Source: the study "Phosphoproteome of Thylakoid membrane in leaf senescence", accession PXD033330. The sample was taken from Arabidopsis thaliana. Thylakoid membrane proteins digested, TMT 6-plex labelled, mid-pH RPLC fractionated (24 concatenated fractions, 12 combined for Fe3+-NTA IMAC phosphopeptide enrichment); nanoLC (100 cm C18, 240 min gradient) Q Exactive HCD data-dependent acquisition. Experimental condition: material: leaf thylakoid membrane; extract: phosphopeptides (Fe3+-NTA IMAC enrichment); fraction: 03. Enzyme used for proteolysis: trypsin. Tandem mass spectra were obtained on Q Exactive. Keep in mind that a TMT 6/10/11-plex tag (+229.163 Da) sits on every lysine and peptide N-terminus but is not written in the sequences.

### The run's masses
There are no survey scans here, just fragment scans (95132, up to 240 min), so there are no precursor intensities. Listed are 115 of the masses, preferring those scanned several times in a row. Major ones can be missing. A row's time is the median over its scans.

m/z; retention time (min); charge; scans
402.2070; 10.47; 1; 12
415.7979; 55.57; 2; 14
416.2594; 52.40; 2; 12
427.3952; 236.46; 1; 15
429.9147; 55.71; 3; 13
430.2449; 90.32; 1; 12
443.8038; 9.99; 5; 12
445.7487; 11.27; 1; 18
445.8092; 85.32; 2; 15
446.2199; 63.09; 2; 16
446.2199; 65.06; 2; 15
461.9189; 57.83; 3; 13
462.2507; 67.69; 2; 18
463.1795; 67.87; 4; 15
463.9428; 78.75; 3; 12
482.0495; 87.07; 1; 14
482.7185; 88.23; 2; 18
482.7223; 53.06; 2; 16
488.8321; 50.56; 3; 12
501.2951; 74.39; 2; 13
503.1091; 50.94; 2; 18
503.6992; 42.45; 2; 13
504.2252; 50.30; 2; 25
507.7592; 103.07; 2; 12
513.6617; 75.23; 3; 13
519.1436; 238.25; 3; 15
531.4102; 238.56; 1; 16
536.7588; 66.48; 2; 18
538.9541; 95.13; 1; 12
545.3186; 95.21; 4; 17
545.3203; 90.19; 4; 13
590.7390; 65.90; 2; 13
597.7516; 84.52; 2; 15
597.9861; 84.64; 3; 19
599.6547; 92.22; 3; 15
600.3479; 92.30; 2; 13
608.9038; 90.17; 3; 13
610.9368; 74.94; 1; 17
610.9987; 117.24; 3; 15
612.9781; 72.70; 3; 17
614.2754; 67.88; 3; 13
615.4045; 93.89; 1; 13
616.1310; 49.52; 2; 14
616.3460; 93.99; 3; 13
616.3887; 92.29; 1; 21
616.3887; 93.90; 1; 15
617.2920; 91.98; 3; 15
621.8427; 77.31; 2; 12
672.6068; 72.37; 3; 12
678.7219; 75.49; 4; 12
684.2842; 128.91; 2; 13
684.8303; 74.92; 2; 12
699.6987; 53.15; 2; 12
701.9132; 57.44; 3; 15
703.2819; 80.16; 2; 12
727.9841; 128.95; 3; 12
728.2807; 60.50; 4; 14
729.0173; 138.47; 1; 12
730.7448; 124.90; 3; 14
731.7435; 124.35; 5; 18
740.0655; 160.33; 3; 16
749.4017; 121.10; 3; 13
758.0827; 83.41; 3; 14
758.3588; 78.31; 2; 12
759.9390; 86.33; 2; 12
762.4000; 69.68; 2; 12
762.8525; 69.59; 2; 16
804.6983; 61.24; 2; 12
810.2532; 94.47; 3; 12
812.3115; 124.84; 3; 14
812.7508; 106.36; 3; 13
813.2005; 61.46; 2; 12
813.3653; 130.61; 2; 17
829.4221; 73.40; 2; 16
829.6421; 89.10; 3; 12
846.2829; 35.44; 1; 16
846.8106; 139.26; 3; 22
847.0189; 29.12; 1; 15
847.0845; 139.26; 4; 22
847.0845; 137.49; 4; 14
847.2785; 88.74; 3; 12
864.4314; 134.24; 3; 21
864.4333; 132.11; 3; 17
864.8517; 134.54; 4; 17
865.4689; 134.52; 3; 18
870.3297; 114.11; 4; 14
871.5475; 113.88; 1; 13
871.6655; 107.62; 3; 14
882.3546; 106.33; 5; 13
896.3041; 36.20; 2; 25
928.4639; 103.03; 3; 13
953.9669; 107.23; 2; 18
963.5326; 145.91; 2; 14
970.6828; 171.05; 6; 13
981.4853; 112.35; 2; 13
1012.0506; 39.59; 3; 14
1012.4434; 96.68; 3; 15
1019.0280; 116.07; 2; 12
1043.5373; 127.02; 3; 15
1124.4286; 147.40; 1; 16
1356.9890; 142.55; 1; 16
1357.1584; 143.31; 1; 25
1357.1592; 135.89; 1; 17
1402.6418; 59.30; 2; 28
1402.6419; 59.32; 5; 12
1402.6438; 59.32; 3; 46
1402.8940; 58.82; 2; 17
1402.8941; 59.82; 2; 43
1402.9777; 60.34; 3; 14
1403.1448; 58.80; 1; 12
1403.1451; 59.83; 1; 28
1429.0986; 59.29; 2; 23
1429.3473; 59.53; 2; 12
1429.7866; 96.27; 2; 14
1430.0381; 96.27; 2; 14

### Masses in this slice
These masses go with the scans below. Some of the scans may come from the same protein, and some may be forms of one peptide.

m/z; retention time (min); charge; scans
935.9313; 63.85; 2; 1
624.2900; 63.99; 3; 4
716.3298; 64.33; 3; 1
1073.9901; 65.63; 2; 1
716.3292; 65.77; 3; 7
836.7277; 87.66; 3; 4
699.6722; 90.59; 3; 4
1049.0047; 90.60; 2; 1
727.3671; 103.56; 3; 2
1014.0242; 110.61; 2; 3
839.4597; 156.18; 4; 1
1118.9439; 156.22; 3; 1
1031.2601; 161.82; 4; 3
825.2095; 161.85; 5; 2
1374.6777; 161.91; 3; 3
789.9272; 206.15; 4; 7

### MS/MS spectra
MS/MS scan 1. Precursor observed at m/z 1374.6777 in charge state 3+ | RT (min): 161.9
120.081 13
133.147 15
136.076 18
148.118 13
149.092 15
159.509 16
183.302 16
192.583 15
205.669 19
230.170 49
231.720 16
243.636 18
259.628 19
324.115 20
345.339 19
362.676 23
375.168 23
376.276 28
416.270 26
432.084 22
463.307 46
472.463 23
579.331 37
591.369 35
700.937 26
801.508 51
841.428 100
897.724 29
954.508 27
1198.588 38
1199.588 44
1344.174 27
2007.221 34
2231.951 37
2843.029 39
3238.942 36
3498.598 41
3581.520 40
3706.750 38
Assigned peaks: [(376.28, "y1 +K"), (463.31, "y2 +S"), (591.37, "y3 +Q"), (801.51, "y5 +PL"), (3706.75, "y31"), (416.27, "b2 +SV"), (579.33, "b3 +Y"), (841.43, "b5 +FD"), (954.51, "b6 +L"), (1198.59, "b8 +ED"), (375.17, "int PYN"), (120.08, "immonium F"), (136.08, "immonium Y"), (230.17, "intact tag"), (1199.59, "b8 13C")]
Candidates, best first:
#1 SVYFDLEDLGNTTGQWDVYGSDAPSPYNPLQSK | probable, 90%

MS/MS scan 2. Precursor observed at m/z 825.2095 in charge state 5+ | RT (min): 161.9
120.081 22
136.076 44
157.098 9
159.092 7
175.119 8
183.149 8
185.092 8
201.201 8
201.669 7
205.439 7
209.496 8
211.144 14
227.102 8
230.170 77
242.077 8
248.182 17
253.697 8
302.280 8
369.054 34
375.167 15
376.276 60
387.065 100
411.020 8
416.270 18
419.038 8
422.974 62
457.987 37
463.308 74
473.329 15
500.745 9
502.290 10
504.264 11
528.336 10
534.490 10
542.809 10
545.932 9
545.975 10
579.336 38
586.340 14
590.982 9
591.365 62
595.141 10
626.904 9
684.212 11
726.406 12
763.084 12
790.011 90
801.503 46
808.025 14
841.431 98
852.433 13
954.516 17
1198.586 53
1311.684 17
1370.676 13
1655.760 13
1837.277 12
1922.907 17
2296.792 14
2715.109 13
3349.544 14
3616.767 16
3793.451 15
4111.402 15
Same neutral mass as scan 1, in a different charge state and at about the same time. The peaks in common include that scan's b3, b5, b6, b8, y1, y2, y3 and y5.
Assigned peaks: [(376.28, "y1 +K"), (463.31, "y2 +S"), (591.37, "y3 +Q"), (801.50, "y5 +PL"), (416.27, "b2 +SV"), (579.34, "b3 +Y"), (726.41, "b4 +F"), (841.43, "b5 +D"), (954.52, "b6 +L"), (1198.59, "b8 +ED"), (375.17, "int PYN"), (120.08, "immonium F"), (136.08, "immonium Y"), (159.09, "immonium W"), (230.17, "intact tag")]
Candidates, best first:
#1 SVYFDLEDLGNTTGQWDVYGSDAPSPYNPLQSK | probable, 90%

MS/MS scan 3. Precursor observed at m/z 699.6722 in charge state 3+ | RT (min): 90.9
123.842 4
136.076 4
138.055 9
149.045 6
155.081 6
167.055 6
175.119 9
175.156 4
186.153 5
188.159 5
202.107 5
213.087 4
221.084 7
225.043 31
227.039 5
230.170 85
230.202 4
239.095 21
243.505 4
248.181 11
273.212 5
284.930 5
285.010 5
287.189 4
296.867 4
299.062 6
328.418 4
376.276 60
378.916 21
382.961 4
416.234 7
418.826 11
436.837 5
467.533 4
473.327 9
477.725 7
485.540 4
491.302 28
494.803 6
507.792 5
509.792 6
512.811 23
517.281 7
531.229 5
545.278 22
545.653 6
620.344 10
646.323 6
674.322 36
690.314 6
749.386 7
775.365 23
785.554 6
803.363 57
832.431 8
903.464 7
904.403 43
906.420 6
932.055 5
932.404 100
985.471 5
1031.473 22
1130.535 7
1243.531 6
Assigned peaks: [(376.28, "y1 +K"), (491.30, "y2 +D"), (620.34, "y3 +E"), (749.39, "y4 +E"), (287.19, "b1 +G"), (416.23, "b2 +E"), (545.28, "b3 +E"), (674.32, "b4 +E"), (803.36, "b5 +E"), (932.40, "b6 +E"), (1031.47, "b7 +V"), (1130.54, "b8 +V"), (903.46, "y6-CH4SO"), (517.28, "a3"), (646.32, "a4"), (775.37, "a5"), (904.40, "a6"), (230.17, "intact tag")]
Candidates, best first:
#1 GEEEEEVVAM(+15.99)EEDK | secure, 99%

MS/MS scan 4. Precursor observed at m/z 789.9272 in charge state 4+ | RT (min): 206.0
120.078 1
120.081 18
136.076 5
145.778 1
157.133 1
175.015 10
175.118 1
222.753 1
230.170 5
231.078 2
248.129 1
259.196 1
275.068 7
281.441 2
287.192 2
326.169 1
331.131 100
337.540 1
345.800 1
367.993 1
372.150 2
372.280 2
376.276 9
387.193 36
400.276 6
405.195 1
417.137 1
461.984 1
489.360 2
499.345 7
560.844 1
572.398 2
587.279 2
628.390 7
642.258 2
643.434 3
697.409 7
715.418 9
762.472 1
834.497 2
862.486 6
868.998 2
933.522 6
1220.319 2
Assigned peaks: [(376.28, "y1 +K"), (489.36, "y2 +I"), (287.19, "b1 +G"), (400.28, "b2 +I"), (499.35, "b3 +V"), (628.39, "b4 +E"), (715.42, "b5 +S"), (862.49, "b6 +F"), (933.52, "b7 +A"), (572.40, "y3-CH4SO"), (643.43, "y4-CH4SO"), (697.41, "b5-H2O"), (259.20, "a1"), (372.28, "a2"), (834.50, "a6"), (372.15, "int DQQ"), (120.08, "immonium F"), (136.08, "immonium Y"), (230.17, "intact tag")]
Candidates, best first:
#1 GIVESFAIDQQLFFDYFTVAM(+15.99)IK | probable, 90%

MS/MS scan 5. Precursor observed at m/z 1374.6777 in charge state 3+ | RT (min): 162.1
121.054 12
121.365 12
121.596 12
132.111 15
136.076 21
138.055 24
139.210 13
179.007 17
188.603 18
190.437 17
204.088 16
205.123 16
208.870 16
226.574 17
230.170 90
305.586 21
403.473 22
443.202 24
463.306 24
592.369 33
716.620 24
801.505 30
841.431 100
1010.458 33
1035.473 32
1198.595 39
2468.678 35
The same precursor as scan 1 and at about the same time. The peaks in common include that scan's b5, b8, y2 and y5.
Assigned peaks: [(463.31, "y2 +SK"), (801.51, "y5 +PLQ"), (841.43, "b5"), (1198.60, "b8 +LED"), (136.08, "immonium Y"), (230.17, "intact tag")]
Candidates, best first:
#1 SVYFDLEDLGNTTGQWDVYGSDAPSPYNPLQSK | uncertain, 60%
#2 another sequence or form | uncertain, 40%

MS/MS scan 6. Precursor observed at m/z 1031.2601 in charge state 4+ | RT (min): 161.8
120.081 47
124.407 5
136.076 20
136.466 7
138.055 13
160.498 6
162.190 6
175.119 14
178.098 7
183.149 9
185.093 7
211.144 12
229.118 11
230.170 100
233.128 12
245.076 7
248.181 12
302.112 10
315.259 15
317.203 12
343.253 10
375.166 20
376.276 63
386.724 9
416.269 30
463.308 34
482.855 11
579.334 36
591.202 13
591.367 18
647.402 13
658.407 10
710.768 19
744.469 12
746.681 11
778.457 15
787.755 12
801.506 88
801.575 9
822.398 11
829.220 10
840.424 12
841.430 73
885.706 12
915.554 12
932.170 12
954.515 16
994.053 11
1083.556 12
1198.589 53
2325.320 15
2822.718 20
Same neutral mass as scan 1, in a different charge state and at about the same time. The peaks in common include that scan's b3, b5, b6, b8, y1, y2, y3 and y5.
Assigned peaks: [(376.28, "y1 +K"), (463.31, "y2 +S"), (591.37, "y3 +Q"), (801.51, "y5 +PL"), (915.55, "y6 +N"), (317.20, "b1 +S"), (416.27, "b2 +V"), (579.33, "b3 +Y"), (841.43, "b5 +FD"), (954.52, "b6 +L"), (1083.56, "b7 +E"), (1198.59, "b8 +D"), (183.15, "int PL-CO"), (185.09, "int PS"), (211.14, "int PL"), (229.12, "int DL"), (245.08, "int ED"), (302.11, "int WD"), (375.17, "int PYN"), (120.08, "immonium F"), (136.08, "immonium Y"), (230.17, "intact tag")]
Candidates, best first:
#1 SVYFDLEDLGNTTGQWDVYGSDAPSPYNPLQSK | probable, 90%

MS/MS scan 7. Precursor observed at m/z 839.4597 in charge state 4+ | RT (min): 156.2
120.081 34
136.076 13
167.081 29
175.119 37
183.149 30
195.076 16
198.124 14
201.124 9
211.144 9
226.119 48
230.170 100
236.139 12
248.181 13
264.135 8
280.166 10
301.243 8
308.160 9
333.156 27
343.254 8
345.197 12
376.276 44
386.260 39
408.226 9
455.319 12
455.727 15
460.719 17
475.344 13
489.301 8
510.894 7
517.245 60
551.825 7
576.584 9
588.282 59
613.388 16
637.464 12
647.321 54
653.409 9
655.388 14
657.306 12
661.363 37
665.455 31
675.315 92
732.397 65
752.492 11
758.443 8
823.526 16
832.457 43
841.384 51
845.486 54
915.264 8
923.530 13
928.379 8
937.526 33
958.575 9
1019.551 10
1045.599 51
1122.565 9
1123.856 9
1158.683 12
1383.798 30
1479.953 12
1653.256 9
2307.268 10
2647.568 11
Assigned peaks: [(175.12, "y1 +R"), (661.36, "y6"), (732.40, "y7 +A"), (845.49, "y8 +L"), (958.58, "y9 +L"), (1045.60, "y10 +S"), (1158.68, "y11 +L"), (1383.80, "y13 +PQ"), (345.20, "b1 +D"), (517.25, "b3 +GD"), (588.28, "b4 +A"), (675.32, "b5 +S"), (657.31, "b5-H2O"), (841.38, "b7-H3PO4"), (1122.57, "b10-H3PO4"), (832.46, "b13-H3PO4++"), (937.53, "b15-H3PO4++"), (647.32, "a5"), (183.15, "int PI-CO"), (198.12, "int PQ-CO"), (201.12, "int LS"), (211.14, "int PI"), (226.12, "int PQ"), (455.32, "int PK"), (613.39, "int ASPK"), (665.46, "int PKPI"), (823.53, "int PIASPK"), (230.17, "intact tag")]
Candidates, best first:
#1 DGDASPS(+79.97)PIASPKPIPQLSLLANSVVSR | probable, 90%
#2 DGDASPSPIAS(+79.97)PKPIPQLSLLANSVVSR | outside chance, 5%
Same sequence; the site is what is uncertain.

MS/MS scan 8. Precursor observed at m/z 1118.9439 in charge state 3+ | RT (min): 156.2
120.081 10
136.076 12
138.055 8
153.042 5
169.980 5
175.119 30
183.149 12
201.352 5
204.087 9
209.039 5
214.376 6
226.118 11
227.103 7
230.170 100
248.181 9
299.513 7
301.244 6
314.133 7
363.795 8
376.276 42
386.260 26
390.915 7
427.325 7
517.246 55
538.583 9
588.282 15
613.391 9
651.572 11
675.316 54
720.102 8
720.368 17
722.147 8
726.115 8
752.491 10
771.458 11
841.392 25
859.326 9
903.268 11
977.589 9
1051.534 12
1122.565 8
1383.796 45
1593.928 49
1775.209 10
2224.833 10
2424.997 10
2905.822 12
Same neutral mass as scan 7, in a different charge state and at about the same time. Recurring here: scan 7's b3, b4, b5, y1 and y13.
Assigned peaks: [(175.12, "y1 +R"), (1383.80, "y13"), (1593.93, "y15 +PI"), (517.25, "b3 +DGD"), (588.28, "b4 +A"), (675.32, "b5 +S"), (841.39, "b7-H3PO4"), (1051.53, "b9-H3PO4"), (1122.57, "b10-H3PO4"), (613.39, "int ASPK"), (230.17, "intact tag")]
Candidates, best first:
#1 DGDASPS(+79.97)PIASPKPIPQLSLLANSVVSR | probable, 90%

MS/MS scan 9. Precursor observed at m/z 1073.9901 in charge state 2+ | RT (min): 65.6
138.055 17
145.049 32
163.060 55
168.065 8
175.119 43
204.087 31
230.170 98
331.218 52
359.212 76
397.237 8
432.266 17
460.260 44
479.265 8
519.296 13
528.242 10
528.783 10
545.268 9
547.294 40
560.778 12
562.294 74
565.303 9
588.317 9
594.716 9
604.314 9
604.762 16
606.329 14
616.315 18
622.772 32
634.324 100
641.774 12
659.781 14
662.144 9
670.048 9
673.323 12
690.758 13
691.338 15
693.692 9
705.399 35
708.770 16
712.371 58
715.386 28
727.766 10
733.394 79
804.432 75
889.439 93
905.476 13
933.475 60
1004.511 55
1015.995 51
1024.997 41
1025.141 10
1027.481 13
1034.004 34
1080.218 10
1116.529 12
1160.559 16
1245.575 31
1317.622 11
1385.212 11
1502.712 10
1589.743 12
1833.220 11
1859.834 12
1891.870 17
Assigned peaks: [(175.12, "y1 +R"), (562.29, "y5"), (691.34, "y6 +E"), (889.44, "y8 +PT"), (359.21, "b1 +E"), (460.26, "b2 +T"), (547.29, "b3 +S"), (634.32, "b4 +S"), (733.39, "b5 +V"), (804.43, "b6 +A"), (933.48, "b7 +E"), (1004.51, "b8 +A"), (545.27, "y5-NH3"), (673.32, "y6-H2O"), (1116.53, "y11-H3PO4"), (1245.58, "y12-H3PO4"), (1502.71, "y15-H3PO4"), (1589.74, "y16-H3PO4"), (616.32, "b4-H2O"), (715.39, "b5-H2O"), (1160.56, "b10-H3PO4"), (331.22, "a1"), (432.27, "a2"), (519.30, "a3"), (606.33, "a4"), (705.40, "a5"), (905.48, "a7"), (1025.00, "p-H3PO4++"), (230.17, "intact tag")]
Candidates, best first:
#1 ETSSVAEASS(+79.97)PTESQATR | probable, 90%
#2 ETSSVAEAS(+79.97)SPTESQATR | outside chance, 10%
Same sequence; the site is what is uncertain.

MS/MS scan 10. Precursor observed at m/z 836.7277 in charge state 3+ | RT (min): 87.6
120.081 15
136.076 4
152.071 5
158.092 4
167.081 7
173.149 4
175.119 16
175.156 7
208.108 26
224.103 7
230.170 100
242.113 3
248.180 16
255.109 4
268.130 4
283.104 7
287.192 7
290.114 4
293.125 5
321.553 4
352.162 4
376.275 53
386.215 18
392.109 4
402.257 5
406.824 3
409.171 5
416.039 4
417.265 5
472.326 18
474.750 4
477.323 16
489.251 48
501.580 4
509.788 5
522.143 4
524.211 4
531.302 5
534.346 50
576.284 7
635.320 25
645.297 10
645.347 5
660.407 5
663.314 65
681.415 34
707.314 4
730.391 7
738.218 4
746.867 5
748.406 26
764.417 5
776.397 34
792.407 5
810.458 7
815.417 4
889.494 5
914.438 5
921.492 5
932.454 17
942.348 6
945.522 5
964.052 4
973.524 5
Assigned peaks: [(376.28, "y1 +K"), (477.32, "y2 +T"), (534.35, "y3 +G"), (681.42, "y4 +F"), (810.46, "y5 +E"), (287.19, "b1 +G"), (489.25, "b3 +SD"), (576.28, "b4 +S"), (663.31, "b5 +S"), (776.40, "b6 +L"), (921.49, "y6-NH3"), (932.45, "b8-H3PO4"), (635.32, "a5"), (748.41, "a6"), (224.10, "int PGS-H2O"), (242.11, "int PGS"), (120.08, "immonium F"), (230.17, "intact tag")]
Candidates, best first:
#1 GSDSSLSS(+79.97)PGSQGNQEFGTK | favoured, 65%
#2 GSDSSLS(+79.97)SPGSQGNQEFGTK | outside chance, 25%
#3 GSDSSLSSPGS(+79.97)QGNQEFGTK | outside chance, 5%
Same sequence; the site is what is uncertain.

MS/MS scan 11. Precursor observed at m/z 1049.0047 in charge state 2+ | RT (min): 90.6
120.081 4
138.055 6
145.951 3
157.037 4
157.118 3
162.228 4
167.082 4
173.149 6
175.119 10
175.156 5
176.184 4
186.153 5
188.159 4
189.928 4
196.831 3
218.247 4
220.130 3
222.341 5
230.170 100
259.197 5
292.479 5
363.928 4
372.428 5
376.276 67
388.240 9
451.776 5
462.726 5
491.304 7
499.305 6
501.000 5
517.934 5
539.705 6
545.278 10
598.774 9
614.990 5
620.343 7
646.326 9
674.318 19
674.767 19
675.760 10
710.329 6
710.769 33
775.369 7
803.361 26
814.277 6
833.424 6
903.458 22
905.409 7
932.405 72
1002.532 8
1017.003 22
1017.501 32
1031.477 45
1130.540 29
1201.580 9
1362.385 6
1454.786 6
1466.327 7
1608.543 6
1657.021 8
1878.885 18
The same neutral mass as scan 3, in a different charge state and at about the same time. Recurring here: that scan's b4, b5, b6, b7, b8, y1, y2 and y3.
Assigned peaks: [(376.28, "y1 +K"), (491.30, "y2 +D"), (620.34, "y3 +E"), (545.28, "b3 +GEE"), (674.32, "b4 +E"), (803.36, "b5 +E"), (932.41, "b6 +E"), (1031.48, "b7 +V"), (1130.54, "b8 +V"), (1201.58, "b9 +A"), (903.46, "y6-CH4SO"), (1002.53, "y7-CH4SO"), (259.20, "a1"), (388.24, "a2"), (646.33, "a4"), (775.37, "a5"), (1017.00, "p-CH4SO++"), (230.17, "intact tag"), (1017.50, "p-CH4SO++ 13C")]
Candidates, best first:
#1 GEEEEEVVAM(+15.99)EEDK | secure, 99%

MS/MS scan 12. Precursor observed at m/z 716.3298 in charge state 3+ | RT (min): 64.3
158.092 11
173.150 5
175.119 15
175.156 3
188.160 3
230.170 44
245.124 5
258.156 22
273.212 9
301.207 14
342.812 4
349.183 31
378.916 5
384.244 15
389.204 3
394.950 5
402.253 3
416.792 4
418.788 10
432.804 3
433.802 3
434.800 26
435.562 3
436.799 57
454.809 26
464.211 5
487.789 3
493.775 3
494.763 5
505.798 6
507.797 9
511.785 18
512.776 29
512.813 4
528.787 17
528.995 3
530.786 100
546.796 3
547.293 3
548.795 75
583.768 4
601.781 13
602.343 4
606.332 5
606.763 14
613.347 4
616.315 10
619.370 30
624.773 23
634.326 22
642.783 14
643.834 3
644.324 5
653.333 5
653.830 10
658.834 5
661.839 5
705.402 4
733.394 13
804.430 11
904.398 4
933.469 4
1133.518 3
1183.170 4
The same neutral mass as scan 9, at another charge. A modification may sit on another residue here, which would move the fragments between the two sites. Recurring here: that scan's b3, b4, b5, b6, b7 and y1.
Assigned peaks: [(175.12, "y1 +R"), (547.29, "b3 +ETS"), (634.33, "b4 +S"), (733.39, "b5 +V"), (804.43, "b6 +A"), (933.47, "b7 +E"), (158.09, "y1-NH3"), (258.16, "y2-H3PO4"), (616.32, "b4-H2O"), (606.33, "a4"), (705.40, "a5"), (230.17, "intact tag")]
Candidates, best first:
#1 ETSSVAEASSPTESQAT(+79.97)R | favoured, 70%
#2 ETSSVAEASSPTES(+79.97)QATR | outside chance, 10%
#3 ETSSVAEASS(+79.97)PTESQATR | outside chance, 5%
#4 another sequence or form | outside chance, 15%
Same sequence; the site is what is uncertain.

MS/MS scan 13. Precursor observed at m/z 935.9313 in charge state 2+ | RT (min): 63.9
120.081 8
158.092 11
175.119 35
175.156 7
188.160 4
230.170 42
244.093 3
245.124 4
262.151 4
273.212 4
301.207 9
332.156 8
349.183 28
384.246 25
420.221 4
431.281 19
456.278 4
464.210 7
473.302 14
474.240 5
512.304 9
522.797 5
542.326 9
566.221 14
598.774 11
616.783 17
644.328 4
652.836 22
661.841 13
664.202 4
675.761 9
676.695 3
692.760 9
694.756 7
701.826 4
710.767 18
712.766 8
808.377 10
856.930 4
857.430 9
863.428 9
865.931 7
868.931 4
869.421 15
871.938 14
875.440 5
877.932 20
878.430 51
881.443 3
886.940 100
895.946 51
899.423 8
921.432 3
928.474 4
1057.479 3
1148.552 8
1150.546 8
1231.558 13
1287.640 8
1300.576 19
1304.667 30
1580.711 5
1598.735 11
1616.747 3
Assigned peaks: [(175.12, "y1 +R"), (262.15, "y2 +S"), (349.18, "y3 +S"), (420.22, "y4 +A"), (899.42, "y9"), (1231.56, "y13"), (473.30, "b2 +SR"), (158.09, "y1-NH3"), (245.12, "y2-NH3"), (332.16, "y3-NH3"), (1300.58, "y14-H3PO4"), (456.28, "b2-NH3"), (542.33, "b3-H3PO4"), (886.94, "p-H3PO4++"), (120.08, "immonium F"), (230.17, "intact tag")]
Candidates, best first:
#1 SRS(+79.97)SSSAAFSSSASSR | probable, 90%

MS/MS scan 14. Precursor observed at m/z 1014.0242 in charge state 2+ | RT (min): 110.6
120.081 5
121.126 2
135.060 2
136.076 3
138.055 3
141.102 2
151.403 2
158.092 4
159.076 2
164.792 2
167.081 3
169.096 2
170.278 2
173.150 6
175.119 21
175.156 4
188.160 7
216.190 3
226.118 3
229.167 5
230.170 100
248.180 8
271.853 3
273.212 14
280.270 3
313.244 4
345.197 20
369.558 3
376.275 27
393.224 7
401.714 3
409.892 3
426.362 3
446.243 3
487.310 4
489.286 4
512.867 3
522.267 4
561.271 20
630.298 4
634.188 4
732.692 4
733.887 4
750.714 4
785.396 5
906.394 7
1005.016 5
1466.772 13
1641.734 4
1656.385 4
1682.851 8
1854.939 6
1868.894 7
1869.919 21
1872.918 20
Assigned peaks: [(175.12, "y1 +R"), (393.22, "y3 +AF"), (522.27, "y4 +E"), (1466.77, "y10"), (733.89, "y10++"), (1682.85, "y12 +TD"), (345.20, "b1 +D"), (446.24, "b2 +T"), (561.27, "b3 +D"), (906.39, "b6 +SEE"), (158.09, "y1-NH3"), (630.30, "b4-H2O"), (1005.02, "p-H2O++"), (120.08, "immonium F"), (230.17, "intact tag")]
Candidates, best first:
#1 DTDSEEELKEAFR | secure, 99%

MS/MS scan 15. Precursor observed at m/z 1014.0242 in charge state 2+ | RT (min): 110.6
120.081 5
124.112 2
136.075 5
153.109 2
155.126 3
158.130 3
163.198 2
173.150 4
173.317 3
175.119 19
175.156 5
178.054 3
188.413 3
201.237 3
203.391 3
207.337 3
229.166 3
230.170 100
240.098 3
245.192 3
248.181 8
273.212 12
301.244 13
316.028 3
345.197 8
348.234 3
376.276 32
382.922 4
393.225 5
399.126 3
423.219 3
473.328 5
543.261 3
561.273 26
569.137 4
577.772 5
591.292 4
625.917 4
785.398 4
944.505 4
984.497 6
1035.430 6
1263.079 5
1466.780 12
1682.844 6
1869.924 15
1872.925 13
Same precursor as scan 14 and at about the same time. The peaks in common include that scan's b1, b3, y1, y3, y10 and y12.
Assigned peaks: [(175.12, "y1 +R"), (393.23, "y3 +AF"), (1466.78, "y10"), (1682.84, "y12 +TD"), (345.20, "b1 +D"), (561.27, "b3 +TD"), (1035.43, "b7"), (543.26, "b3-H2O"), (120.08, "immonium F"), (230.17, "intact tag")]
Candidates, best first:
#1 DTDSEEELKEAFR | probable, 90%

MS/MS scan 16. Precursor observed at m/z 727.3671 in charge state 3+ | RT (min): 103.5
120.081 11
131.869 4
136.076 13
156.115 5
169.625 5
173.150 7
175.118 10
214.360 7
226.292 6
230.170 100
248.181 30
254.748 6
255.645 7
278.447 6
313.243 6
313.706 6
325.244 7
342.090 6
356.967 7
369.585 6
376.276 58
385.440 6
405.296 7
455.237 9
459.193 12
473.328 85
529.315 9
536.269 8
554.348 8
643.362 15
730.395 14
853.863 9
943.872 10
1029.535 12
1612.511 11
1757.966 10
Assigned peaks: [(376.28, "y1 +K"), (473.33, "y2 +P"), (529.32, "b3 +DAL"), (643.36, "b4 +N"), (730.40, "b5 +S"), (1029.54, "b8 +AID"), (230.17, "intact tag")]
Candidates, best first:
#1 DALNSAIDEEM(+15.99)SADPK | probable, 90%

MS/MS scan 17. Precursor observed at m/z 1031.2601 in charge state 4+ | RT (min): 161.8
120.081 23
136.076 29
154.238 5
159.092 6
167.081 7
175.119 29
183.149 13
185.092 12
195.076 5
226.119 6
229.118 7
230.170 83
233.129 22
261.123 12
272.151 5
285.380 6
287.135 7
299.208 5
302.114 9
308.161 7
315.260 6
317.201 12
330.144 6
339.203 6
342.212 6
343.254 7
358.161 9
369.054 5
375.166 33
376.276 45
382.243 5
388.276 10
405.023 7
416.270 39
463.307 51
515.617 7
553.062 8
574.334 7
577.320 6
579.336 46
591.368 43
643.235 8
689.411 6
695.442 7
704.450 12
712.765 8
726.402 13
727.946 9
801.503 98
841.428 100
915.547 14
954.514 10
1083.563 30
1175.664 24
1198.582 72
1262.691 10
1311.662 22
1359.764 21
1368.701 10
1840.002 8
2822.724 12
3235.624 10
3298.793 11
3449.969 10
The same precursor as scan 6 and at about the same time. Shared peaks include that scan's b6, b7, b8, y1, y2, y3, y5 and y6.
Assigned peaks: [(376.28, "y1 +K"), (463.31, "y2 +S"), (591.37, "y3 +Q"), (704.45, "y4 +L"), (801.50, "y5 +P"), (915.55, "y6 +N"), (1175.66, "y8 +PY"), (1262.69, "y9 +S"), (317.20, "b1 +S"), (416.27, "b2 +V"), (579.34, "b3 +Y"), (726.40, "b4 +F"), (841.43, "b5 +D"), (954.51, "b6 +L"), (1083.56, "b7 +E"), (1198.58, "b8 +D"), (1311.66, "b9 +L"), (1368.70, "b10 +G"), (574.33, "y3-NH3"), (388.28, "a2"), (167.08, "int PS-H2O"), (185.09, "int PS"), (229.12, "int DL"), (233.13, "int PY-CO"), (261.12, "int PY"), (287.14, "int TGQ"), (302.11, "int WD"), (339.20, "int PLQ"), (358.16, "int DLE"), (375.17, "int PYN"), (120.08, "immonium F"), (136.08, "immonium Y"), (159.09, "immonium W"), (230.17, "intact tag")]
Candidates, best first:
#1 SVYFDLEDLGNTTGQWDVYGSDAPSPYNPLQSK | secure, 99%

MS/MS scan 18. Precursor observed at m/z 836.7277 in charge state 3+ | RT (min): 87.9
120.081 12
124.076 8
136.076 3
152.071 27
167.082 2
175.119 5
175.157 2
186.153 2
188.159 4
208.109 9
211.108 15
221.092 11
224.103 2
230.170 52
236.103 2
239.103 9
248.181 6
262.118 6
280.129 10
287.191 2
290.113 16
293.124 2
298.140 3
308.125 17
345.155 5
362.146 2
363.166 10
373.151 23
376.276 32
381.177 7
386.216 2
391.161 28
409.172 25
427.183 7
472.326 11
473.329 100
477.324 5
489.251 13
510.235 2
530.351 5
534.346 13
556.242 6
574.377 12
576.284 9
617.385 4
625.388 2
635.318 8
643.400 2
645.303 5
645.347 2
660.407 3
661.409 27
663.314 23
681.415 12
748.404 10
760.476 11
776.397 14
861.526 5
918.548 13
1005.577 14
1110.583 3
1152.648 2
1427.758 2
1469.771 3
Assigned peaks: [(376.28, "y1 +K"), (477.32, "y2 +T"), (534.35, "y3 +G"), (681.42, "y4 +F"), (287.19, "b1 +G"), (489.25, "b3 +SD"), (576.28, "b4 +S"), (663.31, "b5 +S"), (776.40, "b6 +L"), (645.30, "b5-H2O"), (635.32, "a5"), (748.40, "a6"), (120.08, "immonium F"), (230.17, "intact tag")]
Candidates, best first:
#1 GSDSSLSS(+79.97)PGSQGNQEFGTK | favoured, 65%
#2 GSDSSLS(+79.97)SPGSQGNQEFGTK | outside chance, 15%
#3 GSDSSLSSPGS(+79.97)QGNQEFGTK | outside chance, 5%
Same sequence; the site is what is uncertain.

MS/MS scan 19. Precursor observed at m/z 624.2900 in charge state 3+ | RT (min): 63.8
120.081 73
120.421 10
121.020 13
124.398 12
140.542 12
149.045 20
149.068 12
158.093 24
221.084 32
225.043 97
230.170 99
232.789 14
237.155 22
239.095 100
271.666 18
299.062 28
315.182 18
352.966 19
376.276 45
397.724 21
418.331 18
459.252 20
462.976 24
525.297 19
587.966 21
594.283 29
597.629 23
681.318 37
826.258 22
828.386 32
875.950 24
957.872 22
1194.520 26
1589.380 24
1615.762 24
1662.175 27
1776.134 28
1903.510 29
Assigned peaks: [(594.28, "y6"), (681.32, "y7 +S"), (828.39, "y8 +F"), (237.16, "b2++ +SR"), (158.09, "y1-NH3"), (271.67, "b3-H3PO4++"), (315.18, "b4-H3PO4++"), (120.08, "immonium F"), (230.17, "intact tag")]
Candidates, best first:
#1 SRS(+79.97)SSSAAFSSSASSR | favoured, 70%
#2 SRSS(+79.97)SSAAFSSSASSR | outside chance, 10%
#3 another sequence or form | outside chance, 20%
Same sequence; the site is what is uncertain.

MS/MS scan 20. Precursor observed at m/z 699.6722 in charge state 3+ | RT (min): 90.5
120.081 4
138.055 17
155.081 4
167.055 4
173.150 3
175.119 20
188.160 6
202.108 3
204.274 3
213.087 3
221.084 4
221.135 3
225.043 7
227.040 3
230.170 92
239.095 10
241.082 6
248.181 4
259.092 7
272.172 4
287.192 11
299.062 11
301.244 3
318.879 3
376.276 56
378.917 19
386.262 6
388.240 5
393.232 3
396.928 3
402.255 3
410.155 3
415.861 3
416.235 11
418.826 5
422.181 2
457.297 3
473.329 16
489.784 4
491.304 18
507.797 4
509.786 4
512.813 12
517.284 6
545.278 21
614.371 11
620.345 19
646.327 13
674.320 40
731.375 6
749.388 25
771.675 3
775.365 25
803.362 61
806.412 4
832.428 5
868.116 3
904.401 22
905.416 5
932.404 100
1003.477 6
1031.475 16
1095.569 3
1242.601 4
The same precursor as scan 3 and at about the same time. Recurring here: that scan's b4, b5, b6, b7, y1, y2, y3 and y4.
Assigned peaks: [(376.28, "y1 +K"), (491.30, "y2 +D"), (620.35, "y3 +E"), (749.39, "y4 +E"), (287.19, "b1 +G"), (416.24, "b2 +E"), (545.28, "b3 +E"), (674.32, "b4 +E"), (803.36, "b5 +E"), (932.40, "b6 +E"), (1031.48, "b7 +V"), (731.38, "y4-H2O"), (832.43, "y5-CH4SO"), (388.24, "a2"), (517.28, "a3"), (646.33, "a4"), (775.37, "a5"), (1003.48, "a7"), (241.08, "int EE-H2O"), (259.09, "int EE"), (230.17, "intact tag")]
Candidates, best first:
#1 GEEEEEVVAM(+15.99)EEDK | secure, 99%

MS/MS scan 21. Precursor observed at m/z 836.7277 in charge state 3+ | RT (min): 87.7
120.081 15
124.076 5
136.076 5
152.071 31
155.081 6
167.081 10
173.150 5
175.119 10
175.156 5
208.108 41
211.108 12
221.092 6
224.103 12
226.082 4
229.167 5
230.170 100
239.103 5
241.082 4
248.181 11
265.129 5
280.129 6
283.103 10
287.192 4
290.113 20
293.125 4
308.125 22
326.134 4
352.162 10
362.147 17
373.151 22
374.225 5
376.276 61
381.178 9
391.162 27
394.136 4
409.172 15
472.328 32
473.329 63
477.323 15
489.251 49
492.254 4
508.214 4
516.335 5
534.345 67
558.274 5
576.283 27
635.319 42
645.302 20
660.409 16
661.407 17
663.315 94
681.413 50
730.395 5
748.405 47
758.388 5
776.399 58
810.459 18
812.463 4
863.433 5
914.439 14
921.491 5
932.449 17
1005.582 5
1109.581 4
Assigned peaks: [(376.28, "y1 +K"), (477.32, "y2 +T"), (534.35, "y3 +G"), (681.41, "y4 +F"), (810.46, "y5 +E"), (1109.58, "y8 +GNQ"), (287.19, "b1 +G"), (374.23, "b2 +S"), (489.25, "b3 +D"), (576.28, "b4 +S"), (663.32, "b5 +S"), (776.40, "b6 +L"), (863.43, "b7 +S"), (516.34, "y3-H2O"), (921.49, "y6-NH3"), (558.27, "b4-H2O"), (645.30, "b5-H2O"), (758.39, "b6-H2O"), (932.45, "b8-H3PO4"), (635.32, "a5"), (748.41, "a6"), (155.08, "int PG"), (120.08, "immonium F"), (230.17, "intact tag")]
Candidates, best first:
#1 GSDSSLSS(+79.97)PGSQGNQEFGTK | probable, 95%

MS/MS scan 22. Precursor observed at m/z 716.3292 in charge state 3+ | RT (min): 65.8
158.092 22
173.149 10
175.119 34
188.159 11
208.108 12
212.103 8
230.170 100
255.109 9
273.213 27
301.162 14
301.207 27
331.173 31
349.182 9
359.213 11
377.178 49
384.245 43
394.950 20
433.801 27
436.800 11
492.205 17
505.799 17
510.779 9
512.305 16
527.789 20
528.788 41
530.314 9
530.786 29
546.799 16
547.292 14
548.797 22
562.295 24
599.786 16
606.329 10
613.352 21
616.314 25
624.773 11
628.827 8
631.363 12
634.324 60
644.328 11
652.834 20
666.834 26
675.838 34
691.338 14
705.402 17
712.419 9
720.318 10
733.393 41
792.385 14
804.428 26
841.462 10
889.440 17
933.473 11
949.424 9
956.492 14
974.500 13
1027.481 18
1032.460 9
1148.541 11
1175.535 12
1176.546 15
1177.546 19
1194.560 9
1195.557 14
Same neutral mass as scan 9, in a different charge state and at about the same time. The peaks in common include that scan's b4, b5, b6, b7, y1, y5, y6 and y8.
Assigned peaks: [(175.12, "y1 +R"), (562.30, "y5"), (691.34, "y6 +E"), (792.39, "y7 +T"), (889.44, "y8 +P"), (359.21, "b1 +E"), (547.29, "b3 +TS"), (634.32, "b4 +S"), (733.39, "b5 +V"), (804.43, "b6 +A"), (933.47, "b7 +E"), (158.09, "y1-NH3"), (616.31, "b4-H2O"), (606.33, "a4"), (705.40, "a5"), (230.17, "intact tag")]
Candidates, best first:
#1 ETSSVAEASS(+79.97)PTESQATR | favoured, 75%
#2 ETSSVAEAS(+79.97)SPTESQATR | outside chance, 20%
Same sequence; the site is what is uncertain.

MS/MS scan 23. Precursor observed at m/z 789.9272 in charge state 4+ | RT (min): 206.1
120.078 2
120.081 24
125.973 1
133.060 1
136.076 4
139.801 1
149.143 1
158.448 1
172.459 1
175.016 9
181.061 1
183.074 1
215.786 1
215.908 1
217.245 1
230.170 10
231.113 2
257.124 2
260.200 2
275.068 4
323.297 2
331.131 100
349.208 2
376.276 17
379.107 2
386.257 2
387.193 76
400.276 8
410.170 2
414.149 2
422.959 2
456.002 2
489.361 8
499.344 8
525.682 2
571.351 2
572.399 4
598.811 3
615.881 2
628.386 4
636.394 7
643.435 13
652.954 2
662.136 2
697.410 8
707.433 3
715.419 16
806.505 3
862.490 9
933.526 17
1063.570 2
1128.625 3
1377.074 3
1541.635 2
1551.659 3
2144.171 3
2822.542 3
Same precursor as scan 4 and at about the same time. Recurring here: that scan's b2, b3, b4, b5, b6, b7, y1 and y2.
Assigned peaks: [(376.28, "y1 +K"), (489.36, "y2 +I"), (636.39, "y3 +M(+15.99)"), (707.43, "y4 +A"), (806.51, "y5 +V"), (400.28, "b2 +GI"), (499.34, "b3 +V"), (628.39, "b4 +E"), (715.42, "b5 +S"), (862.49, "b6 +F"), (933.53, "b7 +A"), (572.40, "y3-CH4SO"), (643.44, "y4-CH4SO"), (697.41, "b5-H2O"), (410.17, "int FFD"), (120.08, "immonium F"), (136.08, "immonium Y"), (230.17, "intact tag")]
Candidates, best first:
#1 GIVESFAIDQQLFFDYFTVAM(+15.99)IK | secure, 99%

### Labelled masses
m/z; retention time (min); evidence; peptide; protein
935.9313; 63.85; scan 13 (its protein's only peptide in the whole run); SRS(+79.97)SSSAAFSSSASSR; hypothetical protein (A0A178WBF3) (rests on one peptide)
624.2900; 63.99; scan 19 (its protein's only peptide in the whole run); SRS(+79.97)SSSAAFSSSASSR (site uncertain); hypothetical protein (A0A178WBF3) (rests on one peptide)
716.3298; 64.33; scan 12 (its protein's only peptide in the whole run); ETSSVAEASSPTESQAT(+79.97)R (site uncertain); At1g75190 (Q9FRL0) (rests on one peptide)
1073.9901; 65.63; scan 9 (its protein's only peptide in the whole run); ETSSVAEASS(+79.97)PTESQATR (site uncertain); At1g75190 (Q9FRL0) (rests on one peptide)
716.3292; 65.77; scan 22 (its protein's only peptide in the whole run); ETSSVAEASS(+79.97)PTESQATR (site uncertain); At1g75190 (Q9FRL0) (rests on one peptide)
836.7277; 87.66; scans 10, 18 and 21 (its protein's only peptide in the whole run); GSDSSLSS(+79.97)PGSQGNQEFGTK; F15D2.11 (rests on one peptide)
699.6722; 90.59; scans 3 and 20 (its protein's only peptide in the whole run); GEEEEEVVAM(+15.99)EEDK; Nucleolar protein 56 (A0A178WNA8) (rests on one peptide)
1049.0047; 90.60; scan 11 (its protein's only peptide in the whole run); GEEEEEVVAM(+15.99)EEDK; Nucleolar protein 56 (A0A178WNA8) (rests on one peptide)
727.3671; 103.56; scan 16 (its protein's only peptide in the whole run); DALNSAIDEEM(+15.99)SADPK; PDH2 (rests on one peptide)
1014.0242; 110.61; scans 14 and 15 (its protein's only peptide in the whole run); DTDSEEELKEAFR; CAM1 (or a close relative) (rests on one peptide)
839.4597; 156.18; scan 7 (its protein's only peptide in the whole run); DGDASPS(+79.97)PIASPKPIPQLSLLANSVVSR (site uncertain); Gb|AAD20392.1 (Q9FGE0) (rests on one peptide)
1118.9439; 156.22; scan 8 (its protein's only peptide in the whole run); DGDASPS(+79.97)PIASPKPIPQLSLLANSVVSR; Gb|AAD20392.1 (Q9FGE0) (rests on one peptide)
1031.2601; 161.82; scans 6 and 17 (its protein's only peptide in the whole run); SVYFDLEDLGNTTGQWDVYGSDAPSPYNPLQSK; PSAH1 (or a close relative) (rests on one peptide)
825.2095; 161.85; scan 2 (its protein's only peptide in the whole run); SVYFDLEDLGNTTGQWDVYGSDAPSPYNPLQSK; PSAH1 (or a close relative) (rests on one peptide)
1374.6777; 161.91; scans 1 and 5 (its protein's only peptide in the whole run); SVYFDLEDLGNTTGQWDVYGSDAPSPYNPLQSK; PSAH1 (or a close relative) (rests on one peptide)
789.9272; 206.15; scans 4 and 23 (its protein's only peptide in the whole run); GIVESFAIDQQLFFDYFTVAM(+15.99)IK; PER12 (rests on one peptide)